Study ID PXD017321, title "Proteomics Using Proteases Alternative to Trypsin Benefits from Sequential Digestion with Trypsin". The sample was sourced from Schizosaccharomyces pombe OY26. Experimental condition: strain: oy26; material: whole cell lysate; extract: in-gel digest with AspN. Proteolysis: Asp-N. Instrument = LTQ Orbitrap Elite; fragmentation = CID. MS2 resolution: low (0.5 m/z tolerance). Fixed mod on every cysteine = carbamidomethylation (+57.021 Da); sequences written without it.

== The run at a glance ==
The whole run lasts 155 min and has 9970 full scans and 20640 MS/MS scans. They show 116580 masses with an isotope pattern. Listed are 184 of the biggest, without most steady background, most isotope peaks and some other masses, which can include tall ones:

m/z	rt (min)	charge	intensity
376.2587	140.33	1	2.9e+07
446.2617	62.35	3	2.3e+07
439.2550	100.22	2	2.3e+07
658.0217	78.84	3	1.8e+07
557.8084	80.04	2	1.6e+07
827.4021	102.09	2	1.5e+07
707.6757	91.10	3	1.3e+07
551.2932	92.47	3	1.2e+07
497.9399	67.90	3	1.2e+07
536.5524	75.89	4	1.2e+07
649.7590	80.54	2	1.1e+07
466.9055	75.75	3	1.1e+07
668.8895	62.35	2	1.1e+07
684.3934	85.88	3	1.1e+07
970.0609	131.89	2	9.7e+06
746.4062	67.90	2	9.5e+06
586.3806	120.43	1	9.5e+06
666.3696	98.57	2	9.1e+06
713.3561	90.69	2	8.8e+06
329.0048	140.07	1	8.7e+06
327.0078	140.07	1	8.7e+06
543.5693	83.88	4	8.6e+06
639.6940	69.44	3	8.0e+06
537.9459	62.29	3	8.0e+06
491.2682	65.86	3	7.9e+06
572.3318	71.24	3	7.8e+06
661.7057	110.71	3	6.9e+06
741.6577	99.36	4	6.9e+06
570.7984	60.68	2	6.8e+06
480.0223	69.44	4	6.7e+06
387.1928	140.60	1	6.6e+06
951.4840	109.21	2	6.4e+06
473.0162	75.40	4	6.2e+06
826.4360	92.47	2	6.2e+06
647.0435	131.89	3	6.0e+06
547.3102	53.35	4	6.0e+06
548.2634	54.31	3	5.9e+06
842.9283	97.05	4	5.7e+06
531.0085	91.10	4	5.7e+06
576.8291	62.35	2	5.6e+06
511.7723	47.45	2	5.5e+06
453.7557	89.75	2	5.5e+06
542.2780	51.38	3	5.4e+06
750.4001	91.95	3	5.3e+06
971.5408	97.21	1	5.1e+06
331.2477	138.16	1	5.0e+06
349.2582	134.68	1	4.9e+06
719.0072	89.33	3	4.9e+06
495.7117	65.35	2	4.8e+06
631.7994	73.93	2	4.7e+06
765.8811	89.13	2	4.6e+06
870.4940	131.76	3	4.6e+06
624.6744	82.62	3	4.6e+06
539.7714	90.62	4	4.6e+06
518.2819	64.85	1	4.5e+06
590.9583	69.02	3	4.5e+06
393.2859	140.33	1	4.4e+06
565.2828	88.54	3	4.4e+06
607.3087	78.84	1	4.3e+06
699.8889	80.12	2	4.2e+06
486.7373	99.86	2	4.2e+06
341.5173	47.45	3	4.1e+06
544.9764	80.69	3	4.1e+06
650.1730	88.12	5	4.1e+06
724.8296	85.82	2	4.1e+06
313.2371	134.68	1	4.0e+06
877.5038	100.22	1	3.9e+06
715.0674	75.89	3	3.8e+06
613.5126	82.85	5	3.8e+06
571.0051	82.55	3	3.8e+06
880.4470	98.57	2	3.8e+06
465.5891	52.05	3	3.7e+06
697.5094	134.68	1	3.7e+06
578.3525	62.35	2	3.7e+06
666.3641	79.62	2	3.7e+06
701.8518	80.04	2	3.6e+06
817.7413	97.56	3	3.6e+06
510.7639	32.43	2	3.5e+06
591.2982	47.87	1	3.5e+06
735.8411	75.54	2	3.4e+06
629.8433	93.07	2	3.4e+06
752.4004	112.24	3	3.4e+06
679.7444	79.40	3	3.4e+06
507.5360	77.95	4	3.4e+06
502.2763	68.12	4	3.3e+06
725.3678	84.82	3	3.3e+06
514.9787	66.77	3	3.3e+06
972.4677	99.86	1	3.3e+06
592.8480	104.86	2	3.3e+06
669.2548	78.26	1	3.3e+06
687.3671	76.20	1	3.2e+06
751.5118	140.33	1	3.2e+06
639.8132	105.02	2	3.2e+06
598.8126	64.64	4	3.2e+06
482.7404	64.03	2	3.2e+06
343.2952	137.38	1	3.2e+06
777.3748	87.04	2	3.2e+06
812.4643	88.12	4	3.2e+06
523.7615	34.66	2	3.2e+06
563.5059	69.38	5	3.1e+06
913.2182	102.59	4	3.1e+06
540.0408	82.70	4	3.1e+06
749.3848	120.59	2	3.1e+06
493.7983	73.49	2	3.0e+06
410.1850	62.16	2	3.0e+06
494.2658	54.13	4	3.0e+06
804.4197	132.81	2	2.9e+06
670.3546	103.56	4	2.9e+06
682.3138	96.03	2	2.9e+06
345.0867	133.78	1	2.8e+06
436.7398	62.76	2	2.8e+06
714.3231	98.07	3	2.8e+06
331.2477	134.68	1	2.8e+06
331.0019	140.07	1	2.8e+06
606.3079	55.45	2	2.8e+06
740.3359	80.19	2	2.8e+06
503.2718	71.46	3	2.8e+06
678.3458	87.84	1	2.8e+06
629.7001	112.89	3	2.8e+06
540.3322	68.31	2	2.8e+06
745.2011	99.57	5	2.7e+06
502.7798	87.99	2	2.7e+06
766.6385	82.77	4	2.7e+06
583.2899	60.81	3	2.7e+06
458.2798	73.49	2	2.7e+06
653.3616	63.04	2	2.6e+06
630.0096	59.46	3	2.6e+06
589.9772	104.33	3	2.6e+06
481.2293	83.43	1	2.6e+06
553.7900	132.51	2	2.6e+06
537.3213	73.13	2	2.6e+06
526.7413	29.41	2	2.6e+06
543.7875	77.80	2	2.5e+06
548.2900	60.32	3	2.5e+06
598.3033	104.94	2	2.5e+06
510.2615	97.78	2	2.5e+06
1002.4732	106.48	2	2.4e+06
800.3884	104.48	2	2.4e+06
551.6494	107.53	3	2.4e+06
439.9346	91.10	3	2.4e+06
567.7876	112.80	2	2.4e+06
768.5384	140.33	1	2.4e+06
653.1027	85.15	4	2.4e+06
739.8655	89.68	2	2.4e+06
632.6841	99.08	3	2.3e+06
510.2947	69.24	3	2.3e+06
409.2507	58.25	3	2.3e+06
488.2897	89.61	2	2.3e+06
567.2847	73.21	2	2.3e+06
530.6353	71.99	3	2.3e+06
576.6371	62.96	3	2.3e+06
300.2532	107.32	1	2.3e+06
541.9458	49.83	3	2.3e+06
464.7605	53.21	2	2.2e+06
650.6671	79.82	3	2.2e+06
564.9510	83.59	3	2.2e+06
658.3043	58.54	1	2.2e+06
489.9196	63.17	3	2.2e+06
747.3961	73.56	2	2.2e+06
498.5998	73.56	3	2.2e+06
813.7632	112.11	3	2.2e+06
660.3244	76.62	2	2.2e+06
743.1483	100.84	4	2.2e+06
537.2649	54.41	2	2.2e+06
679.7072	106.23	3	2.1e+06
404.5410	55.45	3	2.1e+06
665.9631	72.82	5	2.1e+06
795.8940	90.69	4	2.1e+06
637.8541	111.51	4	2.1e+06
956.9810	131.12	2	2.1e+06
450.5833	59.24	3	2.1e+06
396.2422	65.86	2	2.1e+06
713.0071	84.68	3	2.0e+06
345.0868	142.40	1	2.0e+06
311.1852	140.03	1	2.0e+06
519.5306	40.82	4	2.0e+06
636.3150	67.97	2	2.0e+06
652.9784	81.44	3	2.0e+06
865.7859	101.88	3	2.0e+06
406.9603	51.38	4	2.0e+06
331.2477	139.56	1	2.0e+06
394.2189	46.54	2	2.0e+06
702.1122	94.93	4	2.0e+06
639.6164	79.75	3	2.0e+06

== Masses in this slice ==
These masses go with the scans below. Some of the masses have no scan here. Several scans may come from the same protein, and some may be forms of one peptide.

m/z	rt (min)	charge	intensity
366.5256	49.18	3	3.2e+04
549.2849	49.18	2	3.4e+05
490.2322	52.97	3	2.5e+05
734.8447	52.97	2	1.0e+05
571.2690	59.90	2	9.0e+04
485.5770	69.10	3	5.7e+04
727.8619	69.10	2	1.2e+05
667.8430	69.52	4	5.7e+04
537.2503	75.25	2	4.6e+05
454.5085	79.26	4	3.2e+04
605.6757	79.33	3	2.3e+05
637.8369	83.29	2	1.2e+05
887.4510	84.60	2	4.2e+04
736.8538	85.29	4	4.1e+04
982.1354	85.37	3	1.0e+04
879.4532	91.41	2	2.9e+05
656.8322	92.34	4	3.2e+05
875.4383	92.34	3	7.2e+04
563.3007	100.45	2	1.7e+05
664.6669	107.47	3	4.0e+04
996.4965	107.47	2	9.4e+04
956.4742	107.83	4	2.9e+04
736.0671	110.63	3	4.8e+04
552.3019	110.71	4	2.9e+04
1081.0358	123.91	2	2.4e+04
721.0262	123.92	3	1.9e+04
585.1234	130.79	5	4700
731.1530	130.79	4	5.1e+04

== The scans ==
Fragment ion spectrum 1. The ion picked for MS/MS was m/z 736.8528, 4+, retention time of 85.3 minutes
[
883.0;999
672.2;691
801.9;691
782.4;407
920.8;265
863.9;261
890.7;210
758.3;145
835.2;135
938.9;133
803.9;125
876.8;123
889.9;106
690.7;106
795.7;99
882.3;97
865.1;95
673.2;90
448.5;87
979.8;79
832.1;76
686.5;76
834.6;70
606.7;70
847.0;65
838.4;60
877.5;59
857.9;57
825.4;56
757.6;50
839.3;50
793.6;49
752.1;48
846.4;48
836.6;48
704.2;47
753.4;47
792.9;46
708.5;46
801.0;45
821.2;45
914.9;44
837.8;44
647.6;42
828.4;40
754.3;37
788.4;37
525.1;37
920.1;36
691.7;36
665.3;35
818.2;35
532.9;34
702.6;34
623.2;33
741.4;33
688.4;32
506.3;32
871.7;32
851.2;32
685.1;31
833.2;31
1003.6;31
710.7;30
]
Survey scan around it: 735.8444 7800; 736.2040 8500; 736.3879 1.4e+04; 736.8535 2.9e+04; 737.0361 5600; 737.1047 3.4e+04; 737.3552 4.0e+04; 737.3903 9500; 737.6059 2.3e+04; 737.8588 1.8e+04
Candidate: DALGSVMSNKYSEGYPGARYYGGNKFI (prob. 0.99)
Assigned peaks: 672.2 [y12(2+)] | 690.7 [y18(3+)] | 801.9 [b15(2+)] | 889.9 [y16(2+)] | 1003.6 [b10]

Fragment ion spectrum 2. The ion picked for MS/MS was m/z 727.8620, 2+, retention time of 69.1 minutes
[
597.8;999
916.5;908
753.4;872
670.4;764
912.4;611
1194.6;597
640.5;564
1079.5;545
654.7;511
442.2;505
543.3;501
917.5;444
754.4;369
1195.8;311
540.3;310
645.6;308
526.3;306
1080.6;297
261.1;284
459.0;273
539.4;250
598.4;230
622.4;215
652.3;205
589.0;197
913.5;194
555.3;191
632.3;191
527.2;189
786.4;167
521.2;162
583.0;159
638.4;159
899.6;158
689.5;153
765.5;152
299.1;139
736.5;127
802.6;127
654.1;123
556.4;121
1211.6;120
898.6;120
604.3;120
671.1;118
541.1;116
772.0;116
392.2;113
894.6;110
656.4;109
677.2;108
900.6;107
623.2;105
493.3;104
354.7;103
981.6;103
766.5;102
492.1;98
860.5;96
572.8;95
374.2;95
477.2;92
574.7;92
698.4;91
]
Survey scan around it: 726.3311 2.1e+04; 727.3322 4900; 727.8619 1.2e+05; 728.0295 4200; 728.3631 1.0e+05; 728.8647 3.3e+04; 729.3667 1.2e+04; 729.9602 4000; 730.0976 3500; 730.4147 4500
Candidate: DKKGNPIYYDLE (prob. 0.99)
Assigned peaks: 261.1 [y2] | 521.2 [y4-18] | 526.3 [b5-17] | 539.4 [y4] | 540.3 [b9(2+)] | 543.3 [b5] | 622.4 [b6-18] | 623.2 [b6-18 13C] | 640.5 [b6] | 670.4 [y11(2+)] | 736.5 [b7-17] | 753.4 [b7] | 754.4 [b7 13C] | 912.4 [y7] | 913.5 [y7 13C] | 916.5 [b8] | 917.5 [b8 13C] | 1079.5 [b9] | 1080.6 [b9 13C] | 1194.6 [b10] | 1211.6 [y10]

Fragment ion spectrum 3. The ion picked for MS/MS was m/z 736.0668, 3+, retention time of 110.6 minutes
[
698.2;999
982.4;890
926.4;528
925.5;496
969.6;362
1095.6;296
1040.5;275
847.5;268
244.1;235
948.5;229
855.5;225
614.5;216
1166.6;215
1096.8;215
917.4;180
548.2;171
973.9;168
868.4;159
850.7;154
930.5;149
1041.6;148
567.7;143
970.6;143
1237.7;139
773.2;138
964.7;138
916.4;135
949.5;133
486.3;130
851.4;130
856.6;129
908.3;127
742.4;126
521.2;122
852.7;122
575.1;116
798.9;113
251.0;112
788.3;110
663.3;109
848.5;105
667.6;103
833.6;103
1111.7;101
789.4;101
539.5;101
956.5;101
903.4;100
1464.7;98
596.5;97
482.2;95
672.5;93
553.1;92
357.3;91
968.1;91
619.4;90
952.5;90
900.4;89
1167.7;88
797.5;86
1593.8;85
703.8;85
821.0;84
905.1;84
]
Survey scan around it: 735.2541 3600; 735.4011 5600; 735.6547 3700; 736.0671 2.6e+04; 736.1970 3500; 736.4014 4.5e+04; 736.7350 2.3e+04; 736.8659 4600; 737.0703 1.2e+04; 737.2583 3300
Candidate: DYIDRALTFAANLQKELPK (prob. 0.99)
Assigned peaks: 244.1 [y2 or y4(2+)] | 357.3 [y3] | 486.3 [y4] | 521.2 [y9(2+)] | 539.5 [b9-18(2+)] | 567.7 [y15(3+)] | 596.5 [y5-18] | 614.5 [y5] | 619.4 [b11(2+)] | 663.3 [b5] | 698.2 [y18(3+)] | 742.4 [y6] | 847.5 [b7] | 848.5 [b7 13C] | 850.7 [y15(2+)] | 855.5 [y7] | 856.6 [y7 13C] | 908.3 [y16(2+)] | 925.5 [b16(2+)] | 930.5 [b8-18] | 948.5 [b8] | 949.5 [b8 13C] | 964.7 [y17(2+)] | 969.6 [y8] | 970.6 [y8 13C] | 982.4 [b17(2+)] | 1040.5 [y9] | 1041.6 [y9 13C] | 1095.6 [b9] | 1096.8 [b9 13C] | 1111.7 [y10] | 1166.6 [b10] | 1167.7 [b10 13C] | 1237.7 [b11] | 1464.7 [b13]

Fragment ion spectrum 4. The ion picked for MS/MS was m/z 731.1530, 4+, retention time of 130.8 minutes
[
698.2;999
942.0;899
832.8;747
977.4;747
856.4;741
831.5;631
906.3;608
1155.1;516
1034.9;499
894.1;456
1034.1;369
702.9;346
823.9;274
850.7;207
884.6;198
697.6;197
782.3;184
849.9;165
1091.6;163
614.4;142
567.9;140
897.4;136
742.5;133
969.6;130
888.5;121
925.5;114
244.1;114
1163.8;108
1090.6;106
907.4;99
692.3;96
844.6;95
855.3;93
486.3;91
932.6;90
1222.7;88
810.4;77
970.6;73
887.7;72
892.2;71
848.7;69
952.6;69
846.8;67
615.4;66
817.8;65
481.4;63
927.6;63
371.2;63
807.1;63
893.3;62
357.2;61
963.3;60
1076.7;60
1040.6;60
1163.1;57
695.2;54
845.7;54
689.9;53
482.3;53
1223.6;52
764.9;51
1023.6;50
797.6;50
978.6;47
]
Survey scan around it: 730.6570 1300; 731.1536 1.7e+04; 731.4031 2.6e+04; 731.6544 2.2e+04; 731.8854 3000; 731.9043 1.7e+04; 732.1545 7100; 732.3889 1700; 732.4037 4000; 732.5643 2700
Against scan 3, this peptide measures about 715.40 Da heavier. The peaks in common include that scan's y3, y4, y5, y6, y7, y8, y9 and y15(2+).
Candidate: DFVRVVDYIDRALTFAANLQKELPK (prob. 0.99)
Assigned peaks: 244.1 [y2] | 357.2 [y3] | 486.3 [y4] | 614.4 [y5] | 615.4 [y5 13C] | 742.5 [y6] | 782.3 [b13(2+)] | 823.9 [b14-18(2+) or b14-17(2+)] | 831.5 [b7] | 832.8 [b14(2+)] | 850.7 [y15(2+)] | 855.3 [y7] | 897.4 [b15-18(2+) or b15-17(2+)] | 906.3 [b15(2+)] | 932.6 [b16-18(2+)] | 952.6 [y8-17] | 969.6 [y8] | 970.6 [y8 13C] | 977.4 [b17(2+) or b8-17] | 1023.6 [y9-17] | 1034.1 [b18(2+)] | 1040.6 [y9] | 1090.6 [b19(2+) or b9-17] | 1155.1 [b20(2+)] | 1222.7 [b10] | 1223.6 [b10 13C]

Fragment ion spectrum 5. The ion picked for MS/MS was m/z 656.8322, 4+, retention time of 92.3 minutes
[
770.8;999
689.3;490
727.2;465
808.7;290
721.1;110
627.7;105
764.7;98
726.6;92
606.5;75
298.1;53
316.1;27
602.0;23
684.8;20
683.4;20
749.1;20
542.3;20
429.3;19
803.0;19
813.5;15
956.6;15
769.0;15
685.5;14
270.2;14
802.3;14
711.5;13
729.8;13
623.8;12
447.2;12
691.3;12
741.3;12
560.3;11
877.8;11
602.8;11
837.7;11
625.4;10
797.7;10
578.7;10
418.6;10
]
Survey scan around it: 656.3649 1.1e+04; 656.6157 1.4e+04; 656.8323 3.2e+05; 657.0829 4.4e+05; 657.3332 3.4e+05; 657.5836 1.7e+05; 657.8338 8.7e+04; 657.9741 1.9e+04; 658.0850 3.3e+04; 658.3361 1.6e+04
Candidate: DSIMLTPLKEQDPTVAEIMRHEA (prob. 0.99)
Assigned peaks: 298.1 [b3-18] | 316.1 [b3] | 542.3 [b5-18] | 627.7 [y11(2+)] | 684.8 [y12(2+)] | 689.3 [y18(3+)] | 721.1 [y19-18(3+) or y19-17(3+)] | 749.1 [y13(2+)] | 764.7 [y20-18(3+)] | 770.8 [y20(3+)]

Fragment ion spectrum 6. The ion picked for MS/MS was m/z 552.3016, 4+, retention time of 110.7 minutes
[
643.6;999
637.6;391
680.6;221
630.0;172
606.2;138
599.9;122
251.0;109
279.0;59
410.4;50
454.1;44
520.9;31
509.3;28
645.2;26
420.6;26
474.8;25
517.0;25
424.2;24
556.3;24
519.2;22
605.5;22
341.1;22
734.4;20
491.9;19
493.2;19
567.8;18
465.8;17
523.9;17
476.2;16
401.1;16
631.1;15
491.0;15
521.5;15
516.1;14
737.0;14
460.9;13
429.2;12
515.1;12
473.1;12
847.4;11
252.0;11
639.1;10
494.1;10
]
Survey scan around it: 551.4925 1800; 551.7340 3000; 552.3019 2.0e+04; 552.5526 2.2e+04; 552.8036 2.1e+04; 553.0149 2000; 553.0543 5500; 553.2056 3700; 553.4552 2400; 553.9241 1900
Candidate: DYIDRALTFAANLQKELPK (prob. 0.99)
Assigned peaks: 251.0 [a2] | 279.0 [b2] | 420.6 [y11(3+)] | 424.2 [b7(2+)] | 454.1 [y12(3+)] | 474.8 [b8(2+)] | 520.9 [y9(2+)] | 556.3 [y10(2+)] | 599.9 [y16-18(3+)] | 606.2 [y16(3+)] | 630.0 [y11(2+)] | 637.6 [y17-18(3+)] | 643.6 [y17(3+)] | 645.2 [b5-18] | 680.6 [y12(2+)]

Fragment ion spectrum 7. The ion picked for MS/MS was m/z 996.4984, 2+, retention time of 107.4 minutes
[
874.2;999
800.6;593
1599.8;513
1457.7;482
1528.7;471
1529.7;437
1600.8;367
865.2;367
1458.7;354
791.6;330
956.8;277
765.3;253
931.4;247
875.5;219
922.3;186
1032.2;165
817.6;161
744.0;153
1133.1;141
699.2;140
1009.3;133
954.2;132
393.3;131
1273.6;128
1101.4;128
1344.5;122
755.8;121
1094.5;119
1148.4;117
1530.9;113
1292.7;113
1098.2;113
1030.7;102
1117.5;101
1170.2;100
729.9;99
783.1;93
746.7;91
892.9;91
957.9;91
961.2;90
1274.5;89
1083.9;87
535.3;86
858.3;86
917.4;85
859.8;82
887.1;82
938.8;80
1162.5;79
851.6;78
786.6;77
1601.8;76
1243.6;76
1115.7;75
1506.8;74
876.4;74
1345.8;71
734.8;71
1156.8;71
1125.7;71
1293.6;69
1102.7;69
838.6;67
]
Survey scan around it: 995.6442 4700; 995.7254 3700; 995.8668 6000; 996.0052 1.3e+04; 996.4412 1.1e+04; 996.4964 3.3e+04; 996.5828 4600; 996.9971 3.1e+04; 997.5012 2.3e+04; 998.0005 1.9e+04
Candidate: DQIETLCQERALAAFNL (prob. 0.99)
Assigned peaks: 393.3 [y3] | 535.3 [y5] | 800.6 [b14(2+)] | 874.2 [b15(2+)] | 875.5 [y8] | 876.4 [y8 13C] | 1115.7 [y10-17] | 1117.5 [b9] | 1273.6 [b10] | 1274.5 [b10 13C] | 1292.7 [y11] | 1293.6 [y11 13C] | 1344.5 [b11] | 1457.7 [b12] | 1458.7 [b12 13C] | 1506.8 [y13] | 1528.7 [b13] | 1529.7 [b13 13C] | 1599.8 [b14] | 1600.8 [b14 13C]

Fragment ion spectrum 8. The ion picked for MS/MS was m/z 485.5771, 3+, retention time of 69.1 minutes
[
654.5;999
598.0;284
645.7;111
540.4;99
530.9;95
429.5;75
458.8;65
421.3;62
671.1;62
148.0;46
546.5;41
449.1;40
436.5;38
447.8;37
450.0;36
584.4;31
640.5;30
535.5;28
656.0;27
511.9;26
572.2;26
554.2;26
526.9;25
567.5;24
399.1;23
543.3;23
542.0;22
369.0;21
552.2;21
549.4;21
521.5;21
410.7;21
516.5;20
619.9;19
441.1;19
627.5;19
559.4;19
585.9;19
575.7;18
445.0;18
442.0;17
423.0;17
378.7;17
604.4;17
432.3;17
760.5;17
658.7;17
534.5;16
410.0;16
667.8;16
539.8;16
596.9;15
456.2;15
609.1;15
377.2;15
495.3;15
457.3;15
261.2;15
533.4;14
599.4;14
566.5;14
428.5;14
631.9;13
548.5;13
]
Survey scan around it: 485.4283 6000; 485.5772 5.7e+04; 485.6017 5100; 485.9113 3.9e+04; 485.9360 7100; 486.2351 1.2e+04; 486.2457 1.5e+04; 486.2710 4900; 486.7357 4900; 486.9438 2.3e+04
The same neutral mass as scan 2, in a different charge state and at about the same time. Recurring here: that scan's b5, b6 and b9(2+).
Candidate: DKKGNPIYYDLE (prob. 0.99)
Assigned peaks: 148.0 [y1] | 429.5 [b4] | 458.8 [b8(2+)] | 540.4 [b9(2+)] | 543.3 [b5] | 598.0 [b10(2+)] | 640.5 [b6] | 645.7 [b11-18(2+)] | 654.5 [b11(2+)]

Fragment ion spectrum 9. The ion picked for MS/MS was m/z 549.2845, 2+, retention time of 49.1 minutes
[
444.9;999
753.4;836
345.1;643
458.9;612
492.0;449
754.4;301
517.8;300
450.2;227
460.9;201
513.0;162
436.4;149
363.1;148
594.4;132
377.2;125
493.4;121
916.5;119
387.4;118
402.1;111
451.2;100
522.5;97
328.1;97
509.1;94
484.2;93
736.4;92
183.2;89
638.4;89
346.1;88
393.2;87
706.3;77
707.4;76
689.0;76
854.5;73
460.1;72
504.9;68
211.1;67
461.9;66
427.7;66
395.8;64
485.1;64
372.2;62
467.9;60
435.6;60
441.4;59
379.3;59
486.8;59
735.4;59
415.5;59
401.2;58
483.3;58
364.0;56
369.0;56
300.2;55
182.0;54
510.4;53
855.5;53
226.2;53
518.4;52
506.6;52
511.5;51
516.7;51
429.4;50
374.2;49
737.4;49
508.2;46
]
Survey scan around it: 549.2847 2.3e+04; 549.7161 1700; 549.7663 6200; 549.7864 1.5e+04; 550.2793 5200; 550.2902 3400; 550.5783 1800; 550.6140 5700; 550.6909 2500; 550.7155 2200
Relative to scan 2, the neutral mass is about 357.15 Da lighter. Recurring here: scan 2's b7 and b8. Shifted by that mass, divided by the ion's charge: that scan's y4 to 182.0 (y1 here), y10 to 854.5 (y7 here), y11(2+) to 492.0 (y8(2+) here).
Candidate: DKKGNPIYY (prob. 0.99)
Assigned peaks: 182.0 [y1] | 226.2 [b2-18] | 345.1 [y2] | 372.2 [b3] | 377.2 [b7(2+)] | 401.2 [a4] | 429.4 [b4] | 458.9 [b8(2+)] | 492.0 [y8(2+)] | 735.4 [b7-18] | 736.4 [b7-17] | 737.4 [b7-17 13C] | 753.4 [b7] | 754.4 [b7 13C] | 854.5 [y7] | 916.5 [b8]

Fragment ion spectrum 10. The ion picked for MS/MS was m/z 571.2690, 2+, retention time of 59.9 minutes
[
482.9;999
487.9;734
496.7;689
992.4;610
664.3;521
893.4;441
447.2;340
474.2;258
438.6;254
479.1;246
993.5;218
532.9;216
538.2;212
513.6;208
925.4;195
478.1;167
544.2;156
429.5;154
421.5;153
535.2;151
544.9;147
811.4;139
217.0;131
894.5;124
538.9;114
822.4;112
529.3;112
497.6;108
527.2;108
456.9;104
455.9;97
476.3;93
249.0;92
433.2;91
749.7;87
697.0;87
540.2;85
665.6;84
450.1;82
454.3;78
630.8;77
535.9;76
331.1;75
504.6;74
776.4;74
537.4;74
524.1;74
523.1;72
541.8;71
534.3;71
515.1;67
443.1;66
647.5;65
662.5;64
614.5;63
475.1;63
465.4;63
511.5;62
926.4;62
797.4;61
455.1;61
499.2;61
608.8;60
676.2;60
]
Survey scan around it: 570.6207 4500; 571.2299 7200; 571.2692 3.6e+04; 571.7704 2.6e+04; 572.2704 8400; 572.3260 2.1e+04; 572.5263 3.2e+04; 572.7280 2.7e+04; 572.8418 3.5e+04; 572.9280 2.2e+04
Candidate: SENFTSRAVM (prob. 0.99)
Assigned peaks: 217.0 [b2] | 249.0 [y2] | 331.1 [b3] | 447.2 [b8(2+)] | 450.1 [a4] | 476.3 [y4] | 478.1 [b4] | 496.7 [b9(2+)] | 664.3 [y6] | 811.4 [y7] | 822.4 [b7] | 893.4 [b8] | 894.5 [b8 13C] | 925.4 [y8] | 926.4 [y8 13C] | 992.4 [b9] | 993.5 [b9 13C]

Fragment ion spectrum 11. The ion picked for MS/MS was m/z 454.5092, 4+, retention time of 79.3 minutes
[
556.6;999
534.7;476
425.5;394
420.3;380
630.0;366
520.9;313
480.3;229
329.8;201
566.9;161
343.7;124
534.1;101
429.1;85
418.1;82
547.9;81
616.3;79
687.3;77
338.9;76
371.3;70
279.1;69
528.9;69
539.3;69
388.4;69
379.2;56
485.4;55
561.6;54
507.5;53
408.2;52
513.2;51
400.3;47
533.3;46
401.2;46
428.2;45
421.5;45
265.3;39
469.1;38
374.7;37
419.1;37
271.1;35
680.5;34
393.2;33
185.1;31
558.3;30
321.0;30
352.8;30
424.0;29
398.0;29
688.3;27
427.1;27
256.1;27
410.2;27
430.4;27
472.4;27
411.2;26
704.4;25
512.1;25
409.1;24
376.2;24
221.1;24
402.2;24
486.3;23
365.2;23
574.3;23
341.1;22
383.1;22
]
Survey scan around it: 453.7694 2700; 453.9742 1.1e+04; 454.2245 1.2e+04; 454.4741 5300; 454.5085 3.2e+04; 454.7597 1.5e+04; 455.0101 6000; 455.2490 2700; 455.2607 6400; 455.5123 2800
Compared with scan 6, this peptide measures about 391.17 Da lighter. The peaks in common include scan 6's y9(2+), y10(2+), y11(2+) and y11(3+).
Candidate: DRALTFAANLQKELPK (prob. 0.99)
Assigned peaks: 343.7 [b6-18(2+)] | 420.3 [y11(3+)] | 520.9 [y9(2+)] | 556.6 [y10(2+)] | 630.0 [y11(2+)] | 704.4 [b6]

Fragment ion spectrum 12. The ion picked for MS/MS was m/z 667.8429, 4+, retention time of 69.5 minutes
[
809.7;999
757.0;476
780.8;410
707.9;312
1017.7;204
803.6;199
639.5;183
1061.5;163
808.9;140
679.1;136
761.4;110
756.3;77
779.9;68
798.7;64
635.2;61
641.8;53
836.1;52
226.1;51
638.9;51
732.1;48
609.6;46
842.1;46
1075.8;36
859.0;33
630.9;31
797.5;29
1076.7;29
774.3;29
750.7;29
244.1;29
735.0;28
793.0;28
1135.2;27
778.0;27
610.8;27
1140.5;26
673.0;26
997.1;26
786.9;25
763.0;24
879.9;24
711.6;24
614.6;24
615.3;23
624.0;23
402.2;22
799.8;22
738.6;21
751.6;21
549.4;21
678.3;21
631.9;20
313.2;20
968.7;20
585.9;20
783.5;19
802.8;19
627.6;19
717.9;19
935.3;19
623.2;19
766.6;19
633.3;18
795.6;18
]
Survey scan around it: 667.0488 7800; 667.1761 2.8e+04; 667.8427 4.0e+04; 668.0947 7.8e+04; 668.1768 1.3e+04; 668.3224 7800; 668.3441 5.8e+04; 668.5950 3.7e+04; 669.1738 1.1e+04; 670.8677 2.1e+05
Candidate: DKSAFSPSGIRVGTPAMTTRGFKEQ (prob. 0.99)
Assigned peaks: 226.1 [b2-18] | 244.1 [b2] | 313.2 [b3-18] | 402.2 [b4]

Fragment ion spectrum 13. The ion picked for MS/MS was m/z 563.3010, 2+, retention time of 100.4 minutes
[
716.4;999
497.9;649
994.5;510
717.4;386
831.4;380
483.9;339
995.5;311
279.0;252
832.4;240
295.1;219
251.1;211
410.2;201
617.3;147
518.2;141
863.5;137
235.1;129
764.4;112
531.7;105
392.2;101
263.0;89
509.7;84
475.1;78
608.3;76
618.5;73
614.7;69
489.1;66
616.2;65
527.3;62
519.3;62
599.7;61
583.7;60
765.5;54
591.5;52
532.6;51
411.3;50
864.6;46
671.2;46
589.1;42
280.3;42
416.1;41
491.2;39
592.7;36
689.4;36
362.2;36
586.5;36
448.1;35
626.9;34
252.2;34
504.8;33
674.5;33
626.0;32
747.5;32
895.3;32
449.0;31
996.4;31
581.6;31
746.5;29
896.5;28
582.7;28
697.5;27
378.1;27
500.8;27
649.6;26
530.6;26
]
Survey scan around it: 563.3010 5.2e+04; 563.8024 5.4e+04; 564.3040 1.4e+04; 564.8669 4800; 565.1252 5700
Candidate: DFVRVVDYI (prob. 0.99)
Assigned peaks: 235.1 [a2] | 263.0 [b2] | 295.1 [y2] | 362.2 [b3] | 392.2 [y3-18] | 410.2 [y3] | 411.3 [y3 13C] | 491.2 [y4-18] | 497.9 [b8(2+)] | 518.2 [b4] | 519.3 [b4 13C] | 608.3 [y5] | 617.3 [b5] | 716.4 [b6] | 717.4 [b6 13C] | 746.5 [y6-18] | 747.5 [y6-17] | 764.4 [y6] | 765.5 [y6 13C] | 831.4 [b7] | 832.4 [b7 13C] | 863.5 [y7] | 864.6 [y7 13C] | 994.5 [b8] | 995.5 [b8 13C]

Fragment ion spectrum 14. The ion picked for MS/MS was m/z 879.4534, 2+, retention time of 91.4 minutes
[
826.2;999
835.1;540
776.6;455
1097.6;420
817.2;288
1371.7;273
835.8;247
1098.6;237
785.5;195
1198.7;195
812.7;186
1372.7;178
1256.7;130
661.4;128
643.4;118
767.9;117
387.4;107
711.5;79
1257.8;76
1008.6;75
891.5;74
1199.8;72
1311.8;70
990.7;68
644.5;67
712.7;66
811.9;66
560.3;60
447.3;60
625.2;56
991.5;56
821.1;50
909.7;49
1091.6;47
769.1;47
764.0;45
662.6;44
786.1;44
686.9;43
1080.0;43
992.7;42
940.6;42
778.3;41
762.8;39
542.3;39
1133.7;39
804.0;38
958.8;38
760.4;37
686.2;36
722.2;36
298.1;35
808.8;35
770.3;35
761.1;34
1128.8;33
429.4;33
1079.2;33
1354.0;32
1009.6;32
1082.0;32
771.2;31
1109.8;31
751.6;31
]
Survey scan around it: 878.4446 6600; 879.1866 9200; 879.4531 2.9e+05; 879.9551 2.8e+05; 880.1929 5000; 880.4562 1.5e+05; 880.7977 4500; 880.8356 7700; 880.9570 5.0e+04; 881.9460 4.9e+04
Candidate: DSIMLTPLKEQDPTVA (prob. 0.99)
Assigned peaks: 298.1 [b3-18] | 387.4 [y4] | 447.3 [b4] | 542.3 [b5-18] | 560.3 [b5] | 643.4 [b6-18] | 661.4 [b6] | 662.6 [b6 13C] | 776.6 [b14-18(2+)] | 785.5 [b14(2+)] | 826.2 [b15-18(2+)] | 835.1 [b15(2+)] | 1097.6 [y10] | 1098.6 [y10 13C] | 1128.8 [b10] | 1198.7 [y11] | 1199.8 [y11 13C] | 1256.7 [b11] | 1257.8 [b11 13C] | 1311.8 [y12] | 1371.7 [b12] | 1372.7 [b12 13C]

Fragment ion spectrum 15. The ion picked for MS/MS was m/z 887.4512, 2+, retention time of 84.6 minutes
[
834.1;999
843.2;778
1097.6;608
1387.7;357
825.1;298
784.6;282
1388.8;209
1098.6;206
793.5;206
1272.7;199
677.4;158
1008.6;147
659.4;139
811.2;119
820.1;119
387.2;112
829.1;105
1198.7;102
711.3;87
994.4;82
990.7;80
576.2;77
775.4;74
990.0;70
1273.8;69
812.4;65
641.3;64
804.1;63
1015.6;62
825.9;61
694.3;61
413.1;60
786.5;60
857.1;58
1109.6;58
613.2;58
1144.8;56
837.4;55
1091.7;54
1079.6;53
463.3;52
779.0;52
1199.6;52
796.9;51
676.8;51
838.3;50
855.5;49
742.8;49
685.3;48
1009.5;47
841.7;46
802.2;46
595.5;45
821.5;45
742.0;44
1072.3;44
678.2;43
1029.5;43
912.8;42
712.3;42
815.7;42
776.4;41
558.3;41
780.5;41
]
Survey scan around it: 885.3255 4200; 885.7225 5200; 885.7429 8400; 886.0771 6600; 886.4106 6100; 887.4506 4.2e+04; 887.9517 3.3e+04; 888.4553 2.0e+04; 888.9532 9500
Against scan 14, this peptide measures about 16.00 Da heavier. Shared peaks include scan 14's y4, y10 and y11. Moved by the same mass: that scan's b4 to 463.3, b5 to 576.2, b6 to 677.4, b11 to 1272.7, b12 to 1387.7.
Candidate: DSIM[Oxidation]LTPLKEQDPTVA (prob. 0.99)
Assigned peaks: 387.2 [y4] | 463.3 [b4] | 558.3 [b5-18] | 576.2 [b5] | 613.2 [y6-17] | 659.4 [b6-18] | 677.4 [b6] | 678.2 [b6 13C] | 784.6 [b14-18(2+)] | 786.5 [y14(2+)] | 793.5 [b14(2+)] | 834.1 [b15-18(2+)] | 843.2 [b15(2+)] | 1015.6 [b9] | 1079.6 [y10-18] | 1097.6 [y10] | 1098.6 [y10 13C] | 1198.7 [y11] | 1199.6 [y11 13C] | 1272.7 [b11] | 1273.8 [b11 13C] | 1387.7 [b12] | 1388.8 [b12 13C]

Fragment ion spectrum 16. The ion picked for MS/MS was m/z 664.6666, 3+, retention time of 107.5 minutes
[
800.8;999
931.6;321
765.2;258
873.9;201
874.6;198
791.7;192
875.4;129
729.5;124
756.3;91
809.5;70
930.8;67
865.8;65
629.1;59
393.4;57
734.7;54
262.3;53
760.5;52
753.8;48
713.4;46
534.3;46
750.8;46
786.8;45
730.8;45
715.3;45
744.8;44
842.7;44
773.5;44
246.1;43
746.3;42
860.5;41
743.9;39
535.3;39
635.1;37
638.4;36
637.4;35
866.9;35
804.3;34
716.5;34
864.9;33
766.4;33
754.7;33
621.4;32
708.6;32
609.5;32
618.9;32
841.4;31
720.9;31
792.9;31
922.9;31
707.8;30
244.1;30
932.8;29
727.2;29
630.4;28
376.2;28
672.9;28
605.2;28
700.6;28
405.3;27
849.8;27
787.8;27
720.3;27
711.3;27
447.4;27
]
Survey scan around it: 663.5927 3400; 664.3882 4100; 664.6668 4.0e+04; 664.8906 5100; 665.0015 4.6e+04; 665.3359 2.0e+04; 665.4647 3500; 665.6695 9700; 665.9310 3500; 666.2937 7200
Candidate: DQIETLCQERALAAFNL (prob. 0.99)
Assigned peaks: 244.1 [b2] | 246.1 [y2] | 729.5 [b12(2+)] | 756.3 [b13-18(2+) or b13-17(2+)] | 765.2 [b13(2+)] | 791.7 [b14-18(2+)] | 800.8 [b14(2+)] | 860.5 [b7] | 873.9 [b15(2+)]

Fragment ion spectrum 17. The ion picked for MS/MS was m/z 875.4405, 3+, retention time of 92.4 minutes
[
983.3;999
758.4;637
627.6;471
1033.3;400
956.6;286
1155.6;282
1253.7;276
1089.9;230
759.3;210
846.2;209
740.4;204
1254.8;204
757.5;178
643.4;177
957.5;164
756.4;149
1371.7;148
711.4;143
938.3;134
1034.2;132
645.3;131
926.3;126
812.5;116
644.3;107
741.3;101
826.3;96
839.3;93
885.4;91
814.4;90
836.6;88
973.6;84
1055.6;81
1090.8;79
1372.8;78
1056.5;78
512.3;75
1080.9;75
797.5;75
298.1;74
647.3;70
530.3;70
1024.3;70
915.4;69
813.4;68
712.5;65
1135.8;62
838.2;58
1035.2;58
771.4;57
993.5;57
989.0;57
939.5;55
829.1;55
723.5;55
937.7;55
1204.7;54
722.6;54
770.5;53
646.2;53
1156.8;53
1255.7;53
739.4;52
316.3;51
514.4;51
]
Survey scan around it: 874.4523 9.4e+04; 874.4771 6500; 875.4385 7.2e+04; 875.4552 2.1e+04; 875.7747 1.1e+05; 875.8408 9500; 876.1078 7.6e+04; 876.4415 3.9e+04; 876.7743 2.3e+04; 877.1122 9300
Candidate: DSIMLTPLKEQDPTVAEIMRHEA (prob. 0.99)
Assigned peaks: 298.1 [b3-18] | 316.3 [b3] | 512.3 [y4] | 627.6 [y11(2+)] | 643.4 [y5] | 739.4 [y6-17] | 756.4 [y6] | 757.5 [b20(3+)] | 758.4 [b7] | 759.3 [b7 13C] | 885.4 [y7] | 956.6 [y8] | 957.5 [y8 13C] | 973.6 [y17-18(2+)] | 1033.3 [y18(2+)] | 1055.6 [y9] | 1089.9 [y19(2+)] | 1253.7 [y11] | 1254.8 [y11 13C] | 1371.7 [b12] | 1372.8 [b12 13C]

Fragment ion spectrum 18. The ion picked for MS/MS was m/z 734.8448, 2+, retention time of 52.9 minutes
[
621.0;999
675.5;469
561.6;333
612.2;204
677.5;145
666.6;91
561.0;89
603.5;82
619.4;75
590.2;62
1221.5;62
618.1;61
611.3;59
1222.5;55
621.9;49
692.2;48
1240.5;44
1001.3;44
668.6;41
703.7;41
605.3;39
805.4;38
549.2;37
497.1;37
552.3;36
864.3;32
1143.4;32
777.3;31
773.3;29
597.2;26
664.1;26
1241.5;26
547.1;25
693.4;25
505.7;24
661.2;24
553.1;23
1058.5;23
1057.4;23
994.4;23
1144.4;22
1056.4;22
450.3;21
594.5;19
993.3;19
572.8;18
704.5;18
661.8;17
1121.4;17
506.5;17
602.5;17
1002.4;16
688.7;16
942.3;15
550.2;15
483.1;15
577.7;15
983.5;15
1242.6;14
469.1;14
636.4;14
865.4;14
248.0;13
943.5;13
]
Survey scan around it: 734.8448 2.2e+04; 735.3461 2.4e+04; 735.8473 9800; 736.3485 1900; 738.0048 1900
Candidate: DLPSGGHLSHGYQT (prob. 0.99)
Assigned peaks: 248.0 [y2] | 605.3 [y5] | 612.2 [y12-18(2+) or y12-17(2+)] | 621.0 [y12(2+)] | 664.1 [b7] | 675.5 [b13(2+)] | 677.5 [y13(2+)] | 692.2 [y6] | 777.3 [b8] | 805.4 [y7] | 864.3 [b9] | 865.4 [b9 13C] | 1001.3 [b10] | 1002.4 [b10 13C] | 1056.4 [y10] | 1058.5 [b11] | 1143.4 [y11] | 1144.4 [y11 13C] | 1221.5 [b12] | 1240.5 [y12] | 1241.5 [y12 13C]

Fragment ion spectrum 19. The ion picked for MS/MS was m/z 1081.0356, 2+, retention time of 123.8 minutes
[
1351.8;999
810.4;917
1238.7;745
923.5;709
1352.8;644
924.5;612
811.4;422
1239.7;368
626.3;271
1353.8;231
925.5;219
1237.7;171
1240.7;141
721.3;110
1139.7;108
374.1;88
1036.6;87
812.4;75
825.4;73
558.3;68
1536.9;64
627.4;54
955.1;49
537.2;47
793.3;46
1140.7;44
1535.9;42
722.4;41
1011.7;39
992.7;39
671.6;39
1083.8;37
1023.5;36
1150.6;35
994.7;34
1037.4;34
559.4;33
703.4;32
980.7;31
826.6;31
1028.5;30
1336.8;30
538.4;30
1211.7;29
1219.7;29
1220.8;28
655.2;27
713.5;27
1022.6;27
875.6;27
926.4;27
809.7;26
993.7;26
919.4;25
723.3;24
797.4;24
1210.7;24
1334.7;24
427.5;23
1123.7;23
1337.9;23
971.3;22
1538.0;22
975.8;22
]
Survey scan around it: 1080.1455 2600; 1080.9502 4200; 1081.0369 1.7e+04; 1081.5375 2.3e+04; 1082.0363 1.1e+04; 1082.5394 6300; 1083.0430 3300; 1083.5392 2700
Candidate: DMAHISGLVSAGVIPSPFEYA (prob. 0.99)
Assigned peaks: 626.3 [y5] | 797.4 [a8] | 810.4 [y7] | 811.4 [y7 13C] | 825.4 [b8] | 826.6 [b8 13C] | 923.5 [y8] | 1022.6 [y9] | 1036.6 [b20(2+)] | 1139.7 [b12] | 1140.7 [b12 13C] | 1150.6 [y11] | 1210.7 [a13] | 1219.7 [y12-18] | 1220.8 [y12-18 13C] | 1237.7 [y12] | 1238.7 [b13] | 1239.7 [b13 13C] | 1336.8 [y13] | 1337.9 [y13 13C] | 1351.8 [b14] | 1352.8 [b14 13C] | 1535.9 [b16]

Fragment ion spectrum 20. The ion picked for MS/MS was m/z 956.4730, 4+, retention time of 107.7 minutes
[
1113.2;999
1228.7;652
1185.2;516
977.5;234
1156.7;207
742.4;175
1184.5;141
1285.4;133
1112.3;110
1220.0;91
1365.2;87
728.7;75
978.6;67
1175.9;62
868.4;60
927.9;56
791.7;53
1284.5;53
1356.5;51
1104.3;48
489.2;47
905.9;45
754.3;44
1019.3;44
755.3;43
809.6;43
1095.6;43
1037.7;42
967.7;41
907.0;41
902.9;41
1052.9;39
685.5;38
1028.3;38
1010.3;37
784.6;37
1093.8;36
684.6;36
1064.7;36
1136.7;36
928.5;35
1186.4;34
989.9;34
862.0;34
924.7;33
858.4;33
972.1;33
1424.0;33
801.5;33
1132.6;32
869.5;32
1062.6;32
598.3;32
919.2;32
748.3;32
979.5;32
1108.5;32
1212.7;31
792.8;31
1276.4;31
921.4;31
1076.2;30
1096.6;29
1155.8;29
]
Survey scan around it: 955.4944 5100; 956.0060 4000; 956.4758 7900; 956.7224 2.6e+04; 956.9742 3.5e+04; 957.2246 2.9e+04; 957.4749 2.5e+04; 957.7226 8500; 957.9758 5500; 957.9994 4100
Candidate: DPAKWGVNVQCLSGSPANMQVYQAIMPPHGRLMGL (prob. 0.90)
Assigned peaks: 598.3 [b5] | 742.4 [y20(3+)] | 754.3 [b7] | 868.4 [b8] | 869.5 [b8 13C] | 977.5 [y9] | 978.6 [y9 13C] | 1095.6 [b10] | 1096.6 [b10 13C] | 1108.5 [y10] | 1112.3 [y20(2+) or b21-17(2+)] | 1184.5 [y22(2+)]

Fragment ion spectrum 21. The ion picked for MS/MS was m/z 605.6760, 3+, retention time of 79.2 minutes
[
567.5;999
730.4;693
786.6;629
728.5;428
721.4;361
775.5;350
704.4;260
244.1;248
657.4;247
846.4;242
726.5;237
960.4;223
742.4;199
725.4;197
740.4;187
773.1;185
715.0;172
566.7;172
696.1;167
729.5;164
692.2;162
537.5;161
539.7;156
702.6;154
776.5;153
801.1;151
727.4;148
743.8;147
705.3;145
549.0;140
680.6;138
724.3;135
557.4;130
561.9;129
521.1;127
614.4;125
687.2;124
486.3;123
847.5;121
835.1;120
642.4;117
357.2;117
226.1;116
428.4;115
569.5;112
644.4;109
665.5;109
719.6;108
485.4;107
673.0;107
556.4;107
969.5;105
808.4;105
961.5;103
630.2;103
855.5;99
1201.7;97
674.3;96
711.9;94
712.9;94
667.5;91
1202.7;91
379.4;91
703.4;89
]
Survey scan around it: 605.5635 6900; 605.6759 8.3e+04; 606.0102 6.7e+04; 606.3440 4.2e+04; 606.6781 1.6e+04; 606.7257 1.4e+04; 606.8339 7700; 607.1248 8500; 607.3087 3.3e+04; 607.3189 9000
Same neutral mass as scan 11, in a different charge state and at about the same time. Shared peaks include that scan's b6, y9(2+), y10(2+) and y11(2+).
Candidate: DRALTFAANLQKELPK (prob. 0.99)
Assigned peaks: 226.1 [y2-18] | 244.1 [y2] | 357.2 [y3] | 428.4 [y7(2+)] | 485.4 [y8(2+)] | 486.3 [y4] | 521.1 [y9(2+)] | 537.5 [b10(2+)] | 556.4 [y10(2+)] | 557.4 [b5] | 567.5 [y15(3+)] | 614.4 [y5] | 630.2 [y11(2+)] | 665.5 [b12(2+)] | 680.6 [y12(2+)] | 704.4 [b6] | 705.3 [b6 13C] | 725.4 [y6-17] | 742.4 [y6] | 775.5 [b7] | 776.5 [b7 13C] | 786.6 [b14(2+)] | 835.1 [b15(2+)] | 846.4 [b8] | 847.5 [b8 13C] | 855.5 [y7] | 960.4 [b9] | 961.5 [b9 13C] | 969.5 [y8] | 1201.7 [b11] | 1202.7 [b11 13C]

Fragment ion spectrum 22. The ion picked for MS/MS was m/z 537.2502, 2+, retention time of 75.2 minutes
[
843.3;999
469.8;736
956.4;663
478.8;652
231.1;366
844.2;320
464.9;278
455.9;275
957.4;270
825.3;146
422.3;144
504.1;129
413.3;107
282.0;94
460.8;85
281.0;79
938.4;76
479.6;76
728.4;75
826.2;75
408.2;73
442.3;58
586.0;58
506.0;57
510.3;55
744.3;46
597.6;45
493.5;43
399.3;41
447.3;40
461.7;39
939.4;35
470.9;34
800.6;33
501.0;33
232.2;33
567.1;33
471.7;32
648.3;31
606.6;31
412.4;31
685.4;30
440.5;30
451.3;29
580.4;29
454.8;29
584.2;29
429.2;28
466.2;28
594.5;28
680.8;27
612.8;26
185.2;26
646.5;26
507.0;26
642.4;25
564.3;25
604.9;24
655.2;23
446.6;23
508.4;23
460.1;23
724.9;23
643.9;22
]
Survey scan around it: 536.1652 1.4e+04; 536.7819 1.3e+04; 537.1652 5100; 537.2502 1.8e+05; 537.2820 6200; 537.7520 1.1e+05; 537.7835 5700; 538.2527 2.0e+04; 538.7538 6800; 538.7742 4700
Candidate: DGTDSHMVLV (prob. 0.99)
Assigned peaks: 231.1 [y2] | 413.3 [b8-18(2+)] | 422.3 [b8(2+)] | 478.8 [b9(2+)] | 685.4 [y6] | 744.3 [b7] | 825.3 [b8-18] | 826.2 [b8-18 13C] | 843.3 [b8] | 844.2 [b8 13C] | 938.4 [b9-18] | 939.4 [b9-18 13C] | 956.4 [b9] | 957.4 [b9 13C]

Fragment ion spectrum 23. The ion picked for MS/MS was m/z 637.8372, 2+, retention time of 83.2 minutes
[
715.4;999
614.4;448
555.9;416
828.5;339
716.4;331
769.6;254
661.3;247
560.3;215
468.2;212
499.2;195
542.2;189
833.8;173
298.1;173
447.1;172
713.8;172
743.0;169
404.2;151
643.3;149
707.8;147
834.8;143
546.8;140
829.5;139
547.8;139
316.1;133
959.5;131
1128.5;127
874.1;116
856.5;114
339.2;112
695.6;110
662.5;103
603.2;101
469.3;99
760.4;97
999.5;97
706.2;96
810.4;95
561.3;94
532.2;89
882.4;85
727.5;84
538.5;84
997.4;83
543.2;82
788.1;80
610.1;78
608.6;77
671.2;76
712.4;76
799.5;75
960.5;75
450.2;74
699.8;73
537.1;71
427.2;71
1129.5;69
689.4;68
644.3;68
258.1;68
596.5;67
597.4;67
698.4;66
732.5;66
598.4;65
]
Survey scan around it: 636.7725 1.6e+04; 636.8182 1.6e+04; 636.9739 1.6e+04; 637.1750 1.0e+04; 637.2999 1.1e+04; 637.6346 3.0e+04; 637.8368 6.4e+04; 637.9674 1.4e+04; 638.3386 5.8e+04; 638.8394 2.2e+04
Compared with scan 14, the neutral mass is about 483.23 Da lighter. Shared peaks include that scan's b4, b5, b6 and b10. Moved by the same mass: that scan's y10 to 614.4 (y5 here), y11 to 715.4 (y6 here), y12 to 828.5 (y7 here).
Candidate: DSIMLTPLKEQ (prob. 0.99)
Assigned peaks: 258.1 [y2-18] | 298.1 [b3-18] | 316.1 [b3] | 404.2 [y3] | 447.1 [b4] | 499.2 [y4-18] | 532.2 [a5] | 542.2 [b5-18] | 543.2 [b5-18 13C] | 555.9 [b10-18(2+)] | 560.3 [b5] | 561.3 [b5 13C] | 614.4 [y5] | 643.3 [b6-18] | 661.3 [b6] | 698.4 [y6-17] | 715.4 [y6] | 716.4 [y6 13C] | 828.5 [y7] | 829.5 [y7 13C] | 959.5 [y8] | 960.5 [y8 13C] | 999.5 [b9] | 1128.5 [b10] | 1129.5 [b10 13C]

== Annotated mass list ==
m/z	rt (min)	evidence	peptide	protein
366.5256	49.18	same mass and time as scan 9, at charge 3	DKKGNPIYY	SPAC24C9.12c
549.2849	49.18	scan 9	DKKGNPIYY	SPAC24C9.12c
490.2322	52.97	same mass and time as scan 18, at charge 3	DLPSGGHLSHGYQT	SPAC24C9.12c
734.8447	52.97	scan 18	DLPSGGHLSHGYQT	SPAC24C9.12c
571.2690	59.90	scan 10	SENFTSRAVM	SPAC24C9.12c (or a close relative)
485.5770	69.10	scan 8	DKKGNPIYYDLE	SPAC24C9.12c
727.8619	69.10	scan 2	DKKGNPIYYDLE	SPAC24C9.12c
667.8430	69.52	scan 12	DKSAFSPSGIRVGTPAMTTRGFKEQ	SPAC24C9.12c
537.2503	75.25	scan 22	DGTDSHMVLV	SPAC24C9.12c
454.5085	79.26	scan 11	DRALTFAANLQKELPK	SPAC24C9.12c
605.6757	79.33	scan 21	DRALTFAANLQKELPK	SPAC24C9.12c
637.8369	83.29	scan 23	DSIMLTPLKEQ	SPAC24C9.12c
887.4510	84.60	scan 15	DSIM[Oxidation]LTPLKEQDPTVA	SPAC24C9.12c
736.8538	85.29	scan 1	DALGSVMSNKYSEGYPGARYYGGNKFI	SPAC24C9.12c
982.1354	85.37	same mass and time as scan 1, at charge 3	DALGSVMSNKYSEGYPGARYYGGNKFI	SPAC24C9.12c
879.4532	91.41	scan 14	DSIMLTPLKEQDPTVA	SPAC24C9.12c
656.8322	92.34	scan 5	DSIMLTPLKEQDPTVAEIMRHEA	SPAC24C9.12c
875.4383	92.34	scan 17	DSIMLTPLKEQDPTVAEIMRHEA	SPAC24C9.12c
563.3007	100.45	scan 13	DFVRVVDYI	SPAC24C9.12c
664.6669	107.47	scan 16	DQIETLCQERALAAFNL	SPAC24C9.12c
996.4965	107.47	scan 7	DQIETLCQERALAAFNL	SPAC24C9.12c
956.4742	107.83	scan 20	DPAKWGVNVQCLSGSPANMQVYQAIMPPHGRLMGL	SPAC24C9.12c
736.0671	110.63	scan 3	DYIDRALTFAANLQKELPK	SPAC24C9.12c
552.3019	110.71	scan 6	DYIDRALTFAANLQKELPK	SPAC24C9.12c
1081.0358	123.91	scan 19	DMAHISGLVSAGVIPSPFEYA	SPAC24C9.12c
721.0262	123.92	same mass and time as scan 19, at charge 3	DMAHISGLVSAGVIPSPFEYA	SPAC24C9.12c
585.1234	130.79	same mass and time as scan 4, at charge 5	DFVRVVDYIDRALTFAANLQKELPK	SPAC24C9.12c
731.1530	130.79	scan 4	DFVRVVDYIDRALTFAANLQKELPK	SPAC24C9.12c

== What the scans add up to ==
- Scans 1, 2, 3, 4, 5, 6, 7, 8, 9, 10, 11, 12, 13, 14, 15, 16, 17, 18, 19, 20, 21, 22 and 23: 17 peptides of Probable serine hydroxymethyltransferase, cytosolic (SPAC24C9.12c, O13972). These scans cover residues 5-27, 39-141, 214-234, 263-274, 337-346 and 377-426 of its 467 residues. 1 of the peptides could also come from a close relative.